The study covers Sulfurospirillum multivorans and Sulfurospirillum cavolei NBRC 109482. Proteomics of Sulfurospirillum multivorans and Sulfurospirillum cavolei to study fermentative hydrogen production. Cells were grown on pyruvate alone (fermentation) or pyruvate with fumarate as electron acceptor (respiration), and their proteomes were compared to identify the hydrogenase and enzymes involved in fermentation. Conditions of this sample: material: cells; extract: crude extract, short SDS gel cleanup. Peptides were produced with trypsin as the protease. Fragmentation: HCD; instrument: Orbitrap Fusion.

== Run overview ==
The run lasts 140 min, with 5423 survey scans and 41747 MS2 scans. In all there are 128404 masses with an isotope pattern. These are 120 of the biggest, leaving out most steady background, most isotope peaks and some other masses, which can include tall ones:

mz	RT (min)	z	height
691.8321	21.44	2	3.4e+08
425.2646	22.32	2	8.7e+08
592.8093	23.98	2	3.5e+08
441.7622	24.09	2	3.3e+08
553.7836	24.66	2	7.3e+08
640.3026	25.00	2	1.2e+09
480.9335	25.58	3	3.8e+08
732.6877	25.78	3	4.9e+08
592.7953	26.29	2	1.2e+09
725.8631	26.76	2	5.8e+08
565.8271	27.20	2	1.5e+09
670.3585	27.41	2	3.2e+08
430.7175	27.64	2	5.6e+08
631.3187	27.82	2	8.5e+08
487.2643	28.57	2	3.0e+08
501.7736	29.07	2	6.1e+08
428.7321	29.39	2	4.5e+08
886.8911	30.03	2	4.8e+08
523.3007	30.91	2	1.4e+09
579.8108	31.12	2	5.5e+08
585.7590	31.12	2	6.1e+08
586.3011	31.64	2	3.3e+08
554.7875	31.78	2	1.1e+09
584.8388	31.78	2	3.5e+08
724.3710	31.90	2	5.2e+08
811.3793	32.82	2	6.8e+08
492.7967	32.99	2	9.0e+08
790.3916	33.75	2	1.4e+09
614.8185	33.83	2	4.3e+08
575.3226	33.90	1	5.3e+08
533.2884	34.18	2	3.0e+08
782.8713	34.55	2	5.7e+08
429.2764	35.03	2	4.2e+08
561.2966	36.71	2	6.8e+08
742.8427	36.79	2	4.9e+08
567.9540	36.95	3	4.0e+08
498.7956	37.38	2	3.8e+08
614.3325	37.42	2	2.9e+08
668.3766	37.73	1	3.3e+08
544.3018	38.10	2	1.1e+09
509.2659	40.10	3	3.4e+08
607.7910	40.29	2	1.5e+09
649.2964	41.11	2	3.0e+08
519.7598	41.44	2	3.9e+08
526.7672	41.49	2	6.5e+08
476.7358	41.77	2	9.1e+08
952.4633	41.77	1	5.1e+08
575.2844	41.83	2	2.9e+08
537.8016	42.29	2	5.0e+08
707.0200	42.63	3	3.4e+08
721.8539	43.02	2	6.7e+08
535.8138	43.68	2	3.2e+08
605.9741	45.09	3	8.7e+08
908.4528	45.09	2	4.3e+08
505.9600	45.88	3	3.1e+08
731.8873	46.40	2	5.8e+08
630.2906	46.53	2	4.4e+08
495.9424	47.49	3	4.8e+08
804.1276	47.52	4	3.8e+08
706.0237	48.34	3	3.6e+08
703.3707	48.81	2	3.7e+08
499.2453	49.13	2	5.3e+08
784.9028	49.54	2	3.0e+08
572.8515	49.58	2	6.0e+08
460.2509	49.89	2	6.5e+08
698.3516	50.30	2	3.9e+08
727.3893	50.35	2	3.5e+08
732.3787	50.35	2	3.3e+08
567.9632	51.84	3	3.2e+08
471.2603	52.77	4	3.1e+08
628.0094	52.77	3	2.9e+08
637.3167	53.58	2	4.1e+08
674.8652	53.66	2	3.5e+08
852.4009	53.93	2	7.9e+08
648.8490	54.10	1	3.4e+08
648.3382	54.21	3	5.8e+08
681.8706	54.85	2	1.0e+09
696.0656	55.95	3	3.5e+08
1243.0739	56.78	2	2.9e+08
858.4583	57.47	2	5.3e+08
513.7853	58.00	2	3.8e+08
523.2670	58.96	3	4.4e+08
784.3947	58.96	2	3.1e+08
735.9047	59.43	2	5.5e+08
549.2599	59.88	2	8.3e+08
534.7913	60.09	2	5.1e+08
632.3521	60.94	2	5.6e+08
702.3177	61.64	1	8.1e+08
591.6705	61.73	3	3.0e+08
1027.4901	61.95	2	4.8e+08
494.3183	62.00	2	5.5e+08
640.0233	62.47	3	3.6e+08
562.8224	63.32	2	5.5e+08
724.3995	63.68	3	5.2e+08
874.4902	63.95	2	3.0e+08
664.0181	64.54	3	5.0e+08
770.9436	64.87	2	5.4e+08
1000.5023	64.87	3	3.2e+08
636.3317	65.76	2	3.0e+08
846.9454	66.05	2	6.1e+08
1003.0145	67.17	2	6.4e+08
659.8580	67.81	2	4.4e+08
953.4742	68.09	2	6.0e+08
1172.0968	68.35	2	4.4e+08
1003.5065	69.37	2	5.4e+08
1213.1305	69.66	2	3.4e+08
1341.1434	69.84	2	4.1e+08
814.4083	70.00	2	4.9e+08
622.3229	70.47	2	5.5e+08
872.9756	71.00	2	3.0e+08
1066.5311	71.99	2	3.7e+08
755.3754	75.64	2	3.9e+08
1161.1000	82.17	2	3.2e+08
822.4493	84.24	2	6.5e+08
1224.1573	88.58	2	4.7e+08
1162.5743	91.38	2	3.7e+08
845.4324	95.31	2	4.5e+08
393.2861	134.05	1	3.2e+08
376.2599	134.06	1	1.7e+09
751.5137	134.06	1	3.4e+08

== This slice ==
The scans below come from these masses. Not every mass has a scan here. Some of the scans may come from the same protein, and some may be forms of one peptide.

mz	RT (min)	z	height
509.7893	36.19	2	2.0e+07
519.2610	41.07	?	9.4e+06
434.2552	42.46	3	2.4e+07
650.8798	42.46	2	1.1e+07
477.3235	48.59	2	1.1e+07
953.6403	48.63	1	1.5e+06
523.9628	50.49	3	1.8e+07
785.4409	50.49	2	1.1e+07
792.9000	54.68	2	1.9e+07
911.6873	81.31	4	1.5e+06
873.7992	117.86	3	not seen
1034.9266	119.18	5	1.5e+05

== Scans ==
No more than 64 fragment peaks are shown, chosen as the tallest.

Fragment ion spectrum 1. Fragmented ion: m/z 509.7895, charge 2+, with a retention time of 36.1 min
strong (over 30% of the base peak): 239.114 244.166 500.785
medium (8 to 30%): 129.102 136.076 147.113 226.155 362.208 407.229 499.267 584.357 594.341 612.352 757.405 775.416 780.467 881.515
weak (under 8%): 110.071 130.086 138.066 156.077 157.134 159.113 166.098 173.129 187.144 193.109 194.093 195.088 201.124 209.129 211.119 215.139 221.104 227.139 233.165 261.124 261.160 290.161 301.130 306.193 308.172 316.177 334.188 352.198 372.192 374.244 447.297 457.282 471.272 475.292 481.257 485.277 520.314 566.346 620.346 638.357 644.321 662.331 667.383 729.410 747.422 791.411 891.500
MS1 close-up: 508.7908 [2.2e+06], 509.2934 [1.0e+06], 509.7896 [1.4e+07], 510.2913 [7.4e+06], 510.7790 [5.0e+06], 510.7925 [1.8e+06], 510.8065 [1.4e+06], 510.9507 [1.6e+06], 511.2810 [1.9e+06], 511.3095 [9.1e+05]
Peptide call: HTIFIYPK
Confidence in the match: 0.99
Source protein: FixG-like membrane-integral 4Fe4S cluster protein (SMUL_0139, A0AA86AIP3)
Matched peaks:
| m/z | ion |
|---|---|
| 244.17 | y2 |
| 500.79 | p-H2O²⁺ |
| 239.11 | b2 |
| 136.08 | imm. Y |
| 612.35 | b5 |
| 757.41 | b6-H2O |
| 129.10 | y1-H2O |
| 226.16 | y2-H2O |
| 499.27 | b4 |
| 147.11 | y1 |
| 407.23 | y3 |
| 594.34 | b5-H2O |
| 881.52 | y7 |
| 780.47 | y6 |
| 775.42 | b6 |
| 362.21 | internal-TIF |
| 584.36 | a5 |
| 352.20 | b3 |
| 110.07 | imm. H |
| 261.16 | internal-IF |
| 481.26 | b4-H2O |
| 475.29 | internal-TIFI |
| 374.24 | internal-IFI |
| 667.38 | y5 |
| 130.09 | y1-NH3 |
| 211.12 | a2 |
| 747.42 | a6 |
| 334.19 | b3-H2O |
| 471.27 | a4 |
| 215.14 | internal-TI |
| 520.31 | y4 |
| 221.10 | b2-H2O |
| 227.14 | y2-NH3 |
| 233.17 | internal-IF-CO |
| 187.14 | internal-TI-CO |
| 261.12 | internal-YP |

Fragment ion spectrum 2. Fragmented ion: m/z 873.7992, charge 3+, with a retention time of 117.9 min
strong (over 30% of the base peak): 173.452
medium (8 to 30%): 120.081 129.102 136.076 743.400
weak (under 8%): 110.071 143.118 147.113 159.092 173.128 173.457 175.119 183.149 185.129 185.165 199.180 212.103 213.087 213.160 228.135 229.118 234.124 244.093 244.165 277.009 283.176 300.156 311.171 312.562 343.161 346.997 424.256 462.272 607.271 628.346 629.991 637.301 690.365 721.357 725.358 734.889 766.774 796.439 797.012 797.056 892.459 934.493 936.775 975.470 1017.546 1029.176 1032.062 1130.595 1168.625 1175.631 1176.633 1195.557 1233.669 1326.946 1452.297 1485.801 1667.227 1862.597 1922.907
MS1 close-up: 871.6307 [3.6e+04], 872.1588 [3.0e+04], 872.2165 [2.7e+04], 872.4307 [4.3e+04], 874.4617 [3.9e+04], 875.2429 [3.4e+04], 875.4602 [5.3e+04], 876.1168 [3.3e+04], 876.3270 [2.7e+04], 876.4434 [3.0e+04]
Peptide call: unknown

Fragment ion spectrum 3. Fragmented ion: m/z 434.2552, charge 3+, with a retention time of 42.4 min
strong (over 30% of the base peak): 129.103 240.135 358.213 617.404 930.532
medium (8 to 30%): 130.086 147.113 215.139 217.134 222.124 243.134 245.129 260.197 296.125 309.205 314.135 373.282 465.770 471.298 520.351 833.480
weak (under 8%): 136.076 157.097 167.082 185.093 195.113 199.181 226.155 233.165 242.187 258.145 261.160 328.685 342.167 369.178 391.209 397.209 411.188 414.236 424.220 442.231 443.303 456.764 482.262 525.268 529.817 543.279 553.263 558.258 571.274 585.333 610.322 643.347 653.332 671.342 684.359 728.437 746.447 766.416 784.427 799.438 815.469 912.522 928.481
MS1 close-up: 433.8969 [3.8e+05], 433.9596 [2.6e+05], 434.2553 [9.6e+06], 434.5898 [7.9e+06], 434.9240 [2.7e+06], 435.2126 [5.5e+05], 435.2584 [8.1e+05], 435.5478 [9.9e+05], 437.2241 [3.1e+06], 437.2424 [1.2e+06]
Peptide call: IEKPSEPFLLK
Confidence in the match: 0.99
Source protein: FixG-like membrane-integral 4Fe4S cluster protein (SMUL_0139, A0AA86AIP3)
Matched peaks:
| m/z | ion |
|---|---|
| 129.10 | y1-H2O |
| 930.53 | y8 |
| 240.14 | internal-EK-H2O |
| 617.40 | y5 |
| 358.21 | internal-PFL |
| 147.11 | y1 |
| 245.13 | internal-PF |
| 465.77 | y8²⁺ |
| 309.21 | y5²⁺ |
| 260.20 | y2 |
| 520.35 | y4 |
| 130.09 | y1-NH3 |
| 314.14 | internal-PSE |
| 215.14 | a2 |
| 373.28 | y3 |
| 217.13 | internal-PF-CO |
| 833.48 | y7 |
| 296.13 | internal-PSE-H2O |
| 243.13 | b2 |
| 471.30 | internal-PFLL |
| 912.52 | y8-H2O |
| 442.23 | internal-EKPS |
| 671.34 | internal-PSEPFL |
| 529.82 | y9²⁺ |
| 261.16 | internal-FL |
| 233.17 | internal-FL-CO |
| 684.36 | b6 |
| 585.33 | y10-H2O²⁺ |
| 456.76 | y8-H2O²⁺ |
| 728.44 | y6-H2O |
| 185.09 | internal-PS |
| 157.10 | internal-PS-CO |
| 391.21 | b7²⁺ |
| 746.45 | y6 |
| 258.15 | internal-EK |
| 558.26 | internal-PSEPF |
| 928.48 | b8 |
| 167.08 | internal-PS-H2O |
| 242.19 | y2-H2O |
| 411.19 | internal-PSEP |
| 226.16 | internal-KP |
| 815.47 | y7-H2O |

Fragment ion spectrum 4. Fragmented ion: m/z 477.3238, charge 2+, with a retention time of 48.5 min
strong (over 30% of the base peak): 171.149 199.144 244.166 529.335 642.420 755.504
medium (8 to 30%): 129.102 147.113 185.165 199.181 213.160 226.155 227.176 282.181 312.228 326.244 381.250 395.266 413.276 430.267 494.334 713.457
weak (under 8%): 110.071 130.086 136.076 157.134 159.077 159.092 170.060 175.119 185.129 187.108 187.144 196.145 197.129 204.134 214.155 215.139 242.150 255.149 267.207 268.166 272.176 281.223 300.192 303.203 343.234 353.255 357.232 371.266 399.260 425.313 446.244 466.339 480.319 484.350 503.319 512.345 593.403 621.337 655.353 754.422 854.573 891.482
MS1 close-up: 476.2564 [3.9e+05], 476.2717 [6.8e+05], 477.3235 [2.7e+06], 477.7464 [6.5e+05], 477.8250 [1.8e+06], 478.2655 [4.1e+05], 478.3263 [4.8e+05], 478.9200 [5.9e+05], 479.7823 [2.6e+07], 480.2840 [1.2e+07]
Peptide call: VVILVSVPK
Confidence in the match: 0.99
Source protein: FixG-like membrane-integral 4Fe4S cluster protein (SMUL_0139, A0AA86AIP3)
Matched peaks:
| m/z | ion |
|---|---|
| 171.15 | a2 |
| 244.17 | y2 |
| 199.14 | b2 |
| 755.50 | y7 |
| 642.42 | y6 |
| 529.34 | y5 |
| 227.18 | internal-IL |
| 430.27 | y4 |
| 199.18 | internal-IL-CO |
| 413.28 | internal-ILVS |
| 312.23 | b3 |
| 129.10 | y1-H2O |
| 282.18 | internal-LVS-H2O |
| 326.24 | internal-VIL |
| 147.11 | y1 |
| 213.16 | internal-VI |
| 226.16 | y2-H2O |
| 185.17 | internal-VI-CO |
| 343.23 | y3 |
| 854.57 | y8 |
| 300.19 | internal-LVS |
| 399.26 | internal-LVSV |
| 197.13 | internal-VP |
| 130.09 | y1-NH3 |
| 425.31 | b4 |
| 187.11 | internal-VS |
| 593.40 | b6-H2O |

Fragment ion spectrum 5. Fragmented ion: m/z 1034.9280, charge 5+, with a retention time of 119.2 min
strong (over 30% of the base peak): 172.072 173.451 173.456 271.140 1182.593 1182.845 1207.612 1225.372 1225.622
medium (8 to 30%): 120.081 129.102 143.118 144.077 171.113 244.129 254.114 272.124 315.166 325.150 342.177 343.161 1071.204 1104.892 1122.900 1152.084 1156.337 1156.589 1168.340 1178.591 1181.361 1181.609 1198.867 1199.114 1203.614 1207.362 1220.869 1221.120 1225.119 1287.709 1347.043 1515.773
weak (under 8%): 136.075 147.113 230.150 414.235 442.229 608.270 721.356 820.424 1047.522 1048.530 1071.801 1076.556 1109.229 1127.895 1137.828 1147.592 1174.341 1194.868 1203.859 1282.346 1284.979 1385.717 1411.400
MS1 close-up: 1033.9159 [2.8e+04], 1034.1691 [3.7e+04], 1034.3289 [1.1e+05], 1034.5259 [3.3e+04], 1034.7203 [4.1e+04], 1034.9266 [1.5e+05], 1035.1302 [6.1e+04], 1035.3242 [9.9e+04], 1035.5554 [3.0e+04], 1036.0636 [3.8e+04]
Peptide call: not identified

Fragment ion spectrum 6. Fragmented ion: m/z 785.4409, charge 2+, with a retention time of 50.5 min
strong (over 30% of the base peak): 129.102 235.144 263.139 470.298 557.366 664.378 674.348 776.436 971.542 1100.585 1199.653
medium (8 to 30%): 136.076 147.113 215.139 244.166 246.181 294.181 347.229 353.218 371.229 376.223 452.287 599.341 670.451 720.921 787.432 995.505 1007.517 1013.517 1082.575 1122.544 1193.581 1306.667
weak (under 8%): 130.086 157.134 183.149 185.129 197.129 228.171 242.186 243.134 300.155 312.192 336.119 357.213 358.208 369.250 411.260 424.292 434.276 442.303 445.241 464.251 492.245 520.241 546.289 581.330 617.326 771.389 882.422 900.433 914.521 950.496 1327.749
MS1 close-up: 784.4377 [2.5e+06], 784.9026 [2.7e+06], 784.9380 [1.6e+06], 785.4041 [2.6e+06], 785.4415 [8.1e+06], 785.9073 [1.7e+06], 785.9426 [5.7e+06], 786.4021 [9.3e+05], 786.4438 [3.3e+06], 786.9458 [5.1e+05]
Peptide call: ELKVEGEDLPITVK
Confidence in the match: 0.99
Source protein: FixG-like membrane-integral 4Fe4S cluster protein (SMUL_0139, A0AA86AIP3)
Matched peaks:
| m/z | ion |
|---|---|
| 129.10 | y1-H2O |
| 1100.59 | y10 |
| 776.44 | p-H2O²⁺ |
| 1199.65 | y11 |
| 971.54 | y9 |
| 557.37 | y5 |
| 664.38 | y12²⁺ |
| 470.30 | b4 |
| 452.29 | b4-H2O |
| 347.23 | y3 |
| 670.45 | y6 |
| 147.11 | y1 |
| 215.14 | a2 |
| 599.34 | b5 |
| 294.18 | internal-PIT-H2O |
| 371.23 | b3 |
| 246.18 | y2 |
| 1082.58 | y10-H2O |
| 1013.52 | b9 |
| 353.22 | b3-H2O |
| 720.92 | y13²⁺ |
| 995.51 | b9-H2O |
| 581.33 | b5-H2O |
| 312.19 | internal-PIT |
| 900.43 | b8 |
| 130.09 | y1-NH3 |
| 914.52 | y8 |
| 242.19 | internal-LK |
| 1327.75 | y12 |
| 228.17 | y2-H2O |
| 882.42 | b8-H2O |
| 357.21 | internal-KVE |
| 442.30 | y4-H2O |
| 243.13 | b2 |
| 411.26 | internal-PITV |
Looks chimeric with: YVLADGYLGATSNPK/2 at m/z 784.90, with y2 244.17, b2 263.14, y3 358.21, b3 376.22, y4 445.24, y5 546.29, y6 617.33, y7 674.35, y8 787.43, y9 950.50, y10 1007.52, y11 1122.54, y12 1193.58, y13 1306.67

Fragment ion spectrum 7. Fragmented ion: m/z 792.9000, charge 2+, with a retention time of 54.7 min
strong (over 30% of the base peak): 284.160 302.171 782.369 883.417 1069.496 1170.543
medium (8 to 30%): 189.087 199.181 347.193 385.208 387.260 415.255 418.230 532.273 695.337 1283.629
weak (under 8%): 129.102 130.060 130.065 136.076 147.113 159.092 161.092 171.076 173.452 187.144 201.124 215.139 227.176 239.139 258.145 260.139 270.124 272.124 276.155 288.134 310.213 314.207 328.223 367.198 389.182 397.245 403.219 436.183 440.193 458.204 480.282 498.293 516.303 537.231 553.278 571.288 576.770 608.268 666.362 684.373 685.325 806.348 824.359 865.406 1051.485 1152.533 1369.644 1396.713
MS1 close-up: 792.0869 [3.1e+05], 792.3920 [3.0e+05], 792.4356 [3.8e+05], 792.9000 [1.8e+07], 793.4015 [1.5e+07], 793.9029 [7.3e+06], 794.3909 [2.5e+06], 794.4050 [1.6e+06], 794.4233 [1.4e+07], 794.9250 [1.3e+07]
Peptide call: TSLITWTSYNAAEK
Confidence in the match: 0.99
Source protein: FixG-like membrane-integral 4Fe4S cluster protein (SMUL_0139, A0AA86AIP3)
Matched peaks:
| m/z | ion |
|---|---|
| 1170.54 | y10 |
| 284.16 | b3-H2O |
| 883.42 | y8 |
| 1069.50 | y9 |
| 302.17 | b3 |
| 782.37 | y7 |
| 1283.63 | y11 |
| 189.09 | b2 |
| 532.27 | y5 |
| 695.34 | y6 |
| 199.18 | internal-LI-CO |
| 415.26 | b4 |
| 387.26 | a4 |
| 418.23 | y4 |
| 347.19 | y3 |
| 171.08 | b2-H2O |
| 215.14 | internal-IT |
| 1152.53 | y10-H2O |
| 288.13 | internal-TW |
| 498.29 | b5-H2O |
| 187.14 | internal-IT-CO |
| 516.30 | b5 |
| 159.09 | imm. W |
| 161.09 | a2 |
| 397.25 | b4-H2O |
| 276.16 | y2 |
| 147.11 | y1 |
| 684.37 | b6-H2O |
| 227.18 | internal-LI |
| 328.22 | internal-LIT |
| 201.12 | internal-SL |
| 260.14 | internal-TW-CO |
| 1051.49 | y9-H2O |
| 258.15 | y2-H2O |
| 272.12 | internal-AAE |
| 129.10 | y1-H2O |
| 1396.71 | y12 |
| 310.21 | internal-LIT-H2O |
| 865.41 | y8-H2O |
| 136.08 | imm. Y |
| 576.77 | y10-H2O²⁺ |
| 389.18 | internal-TWT |
| 436.18 | internal-SYNA |
| 270.12 | internal-TW-H2O |
| 314.21 | internal-SLI |

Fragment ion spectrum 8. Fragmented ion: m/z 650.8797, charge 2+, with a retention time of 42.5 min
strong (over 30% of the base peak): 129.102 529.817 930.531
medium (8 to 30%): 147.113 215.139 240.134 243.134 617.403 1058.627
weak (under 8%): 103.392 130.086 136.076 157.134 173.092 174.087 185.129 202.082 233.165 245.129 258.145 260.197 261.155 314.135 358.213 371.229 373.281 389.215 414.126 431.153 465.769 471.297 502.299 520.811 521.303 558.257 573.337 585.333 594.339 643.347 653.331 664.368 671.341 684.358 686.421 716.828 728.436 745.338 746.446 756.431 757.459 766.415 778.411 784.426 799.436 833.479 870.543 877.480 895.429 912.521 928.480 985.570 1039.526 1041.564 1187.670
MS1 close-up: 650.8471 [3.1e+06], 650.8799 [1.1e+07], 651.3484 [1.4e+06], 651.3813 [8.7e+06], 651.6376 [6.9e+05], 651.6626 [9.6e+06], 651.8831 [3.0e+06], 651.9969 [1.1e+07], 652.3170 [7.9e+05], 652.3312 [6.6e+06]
The same neutral mass as scan 3, at another charge and at about the same time. Recurring here: that scan's y2, y3, y5, y6, y7, y8, y8²⁺ and y9²⁺.
Peptide call: IEKPSEPFLLK
Confidence in the match: 0.99
Source protein: FixG-like membrane-integral 4Fe4S cluster protein (SMUL_0139, A0AA86AIP3)
Matched peaks:
| m/z | ion |
|---|---|
| 930.53 | y8 |
| 129.10 | y1-H2O |
| 529.82 | y9²⁺ |
| 240.13 | internal-EK-H2O |
| 617.40 | y5 |
| 215.14 | a2 |
| 243.13 | b2 |
| 147.11 | y1 |
| 1058.63 | y9 |
| 465.77 | y8²⁺ |
| 833.48 | y7 |
| 671.34 | internal-PSEPFL |
| 260.20 | y2 |
| 912.52 | y8-H2O |
| 358.21 | internal-PFL |
| 258.15 | internal-EK |
| 521.30 | y9-NH3²⁺ |
| 130.09 | y1-NH3 |
| 471.30 | internal-PFLL |
| 314.14 | internal-PSE |
| 1041.56 | b9 |
| 585.33 | y10-H2O²⁺ |
| 558.26 | internal-PSEPF |
| 594.34 | y10²⁺ |
| 373.28 | y3 |
| 928.48 | b8 |
| 520.81 | y9-H2O²⁺ |
| 746.45 | y6 |
| 684.36 | b6 |
| 371.23 | b3 |
| 1187.67 | y10 |
| 245.13 | internal-PF |
| 728.44 | y6-H2O |

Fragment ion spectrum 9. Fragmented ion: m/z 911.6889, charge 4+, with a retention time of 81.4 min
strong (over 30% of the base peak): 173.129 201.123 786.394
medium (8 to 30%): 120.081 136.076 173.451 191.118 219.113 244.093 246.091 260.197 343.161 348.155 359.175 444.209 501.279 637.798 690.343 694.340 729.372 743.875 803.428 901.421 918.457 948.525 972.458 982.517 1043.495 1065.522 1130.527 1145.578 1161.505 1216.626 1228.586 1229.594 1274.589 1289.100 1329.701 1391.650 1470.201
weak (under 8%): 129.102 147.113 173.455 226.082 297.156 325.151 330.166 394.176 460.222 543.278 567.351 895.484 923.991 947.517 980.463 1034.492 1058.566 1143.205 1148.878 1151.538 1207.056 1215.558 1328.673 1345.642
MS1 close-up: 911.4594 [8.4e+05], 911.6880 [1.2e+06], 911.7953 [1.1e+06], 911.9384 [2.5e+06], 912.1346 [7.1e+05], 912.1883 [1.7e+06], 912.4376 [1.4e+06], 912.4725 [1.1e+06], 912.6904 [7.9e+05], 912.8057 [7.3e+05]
Peptide call: TVENVYTFLFQNTDSKDHLYYFDISNNDIK
Confidence in the match: 0.99
Source protein: FixG-like membrane-integral 4Fe4S cluster protein (SMUL_0139, A0AA86AIP3)
Matched peaks:
| m/z | ion |
|---|---|
| 173.13 | a2 |
| 201.12 | b2 |
| 786.39 | y7-NH3 |
| 901.42 | y8-NH3 |
| 244.09 | internal-EN |
| 120.08 | imm. F |
| 343.16 | internal-VEN |
| 136.08 | imm. Y |
| 1289.10 | y21²⁺ |
| 690.34 | y6 |
| 803.43 | y7 |
| 1065.52 | y9 |
| 1228.59 | y10 |
| 260.20 | y2 |
| 1391.65 | y11 |
| 918.46 | y8 |
| 444.21 | b4 |
| 325.15 | internal-VEN-H2O |
| 543.28 | b5 |
| 1345.64 | y22²⁺ |
| 129.10 | y1-H2O |
| 1207.06 | y20-NH3²⁺ |
| 1151.54 | y19²⁺ |
| 147.11 | y1 |
| 1034.49 | y25³⁺ |
| 330.17 | b3 |
| 226.08 | internal-EN-H2O |
| 1215.56 | y20²⁺ |

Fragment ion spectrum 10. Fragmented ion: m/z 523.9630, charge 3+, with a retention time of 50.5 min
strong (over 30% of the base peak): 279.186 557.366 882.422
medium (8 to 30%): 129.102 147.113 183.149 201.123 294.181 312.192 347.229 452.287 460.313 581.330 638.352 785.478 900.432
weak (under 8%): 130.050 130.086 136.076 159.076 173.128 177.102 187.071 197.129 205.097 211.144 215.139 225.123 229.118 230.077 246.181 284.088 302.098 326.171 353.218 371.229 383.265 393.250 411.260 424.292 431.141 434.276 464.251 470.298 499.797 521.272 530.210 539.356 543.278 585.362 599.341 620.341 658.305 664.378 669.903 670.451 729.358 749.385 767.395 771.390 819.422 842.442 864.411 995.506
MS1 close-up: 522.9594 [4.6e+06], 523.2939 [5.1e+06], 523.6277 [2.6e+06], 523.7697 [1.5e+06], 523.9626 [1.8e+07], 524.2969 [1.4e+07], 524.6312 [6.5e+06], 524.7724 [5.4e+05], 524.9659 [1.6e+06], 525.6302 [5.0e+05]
The same neutral mass as scan 6, in a different charge state and at about the same time. Shared peaks include that scan's b5, b8, y1, y2, y3, y5, y6 and y12²⁺.
Peptide call: ELKVEGEDLPITVK
Confidence in the match: 0.99
Source protein: FixG-like membrane-integral 4Fe4S cluster protein (SMUL_0139, A0AA86AIP3)
Matched peaks:
| m/z | ion |
|---|---|
| 557.37 | y5 |
| 882.42 | b8-H2O |
| 279.19 | y5²⁺ |
| 347.23 | y3 |
| 129.10 | y1-H2O |
| 900.43 | b8 |
| 452.29 | b4-H2O |
| 312.19 | internal-PIT |
| 581.33 | b5-H2O |
| 147.11 | y1 |
| 785.48 | y7 |
| 460.31 | y4 |
| 201.12 | internal-TV |
| 183.15 | internal-LP-CO |
| 638.35 | b6-H2O |
| 294.18 | internal-PIT-H2O |
| 211.14 | internal-LP |
| 670.45 | y6 |
| 187.07 | internal-EG |
| 215.14 | a2 |
| 246.18 | y2 |
| 411.26 | internal-PITV |
| 767.40 | b7-H2O |
| 130.09 | y1-NH3 |
| 470.30 | b4 |
| 302.10 | internal-GED |
| 539.36 | y5-H2O |
| 353.22 | b3-H2O |
| 599.34 | b5 |
| 229.12 | internal-VE |
| 173.13 | internal-TV-CO |
| 664.38 | y12²⁺ |
| 326.17 | internal-DLP |
| 995.51 | b9-H2O |
| 431.14 | internal-EGED |
| 225.12 | b2-H2O |
| 159.08 | internal-EG-CO |
| 284.09 | internal-GED-H2O |
| 371.23 | b3 |

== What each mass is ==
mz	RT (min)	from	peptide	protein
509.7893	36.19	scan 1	HTIFIYPK	FixG-like membrane-integral 4Fe4S cluster protein (A0AA86AIP3)
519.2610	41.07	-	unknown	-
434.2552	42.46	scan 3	IEKPSEPFLLK	FixG-like membrane-integral 4Fe4S cluster protein (A0AA86AIP3)
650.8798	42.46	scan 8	IEKPSEPFLLK	FixG-like membrane-integral 4Fe4S cluster protein (A0AA86AIP3)
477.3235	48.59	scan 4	VVILVSVPK	FixG-like membrane-integral 4Fe4S cluster protein (A0AA86AIP3)
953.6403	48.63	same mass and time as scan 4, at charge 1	VVILVSVPK	FixG-like membrane-integral 4Fe4S cluster protein (A0AA86AIP3)
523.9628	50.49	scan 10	ELKVEGEDLPITVK	FixG-like membrane-integral 4Fe4S cluster protein (A0AA86AIP3)
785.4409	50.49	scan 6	ELKVEGEDLPITVK	FixG-like membrane-integral 4Fe4S cluster protein (A0AA86AIP3)
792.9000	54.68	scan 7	TSLITWTSYNAAEK	FixG-like membrane-integral 4Fe4S cluster protein (A0AA86AIP3)
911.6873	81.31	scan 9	TVENVYTFLFQNTDSKDHLYYFDISNNDIK	FixG-like membrane-integral 4Fe4S cluster protein (A0AA86AIP3)
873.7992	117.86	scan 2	unknown	-
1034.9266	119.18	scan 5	unknown	-

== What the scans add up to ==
- Scans 1, 3, 4, 6, 7, 8, 9 and 10: 6 peptides of FixG-like membrane-integral 4Fe4S cluster protein (SMUL_0139, A0AA86AIP3). These scans cover residues 290-303, 357-397, 405-427 and 442-449 of its 455 residues.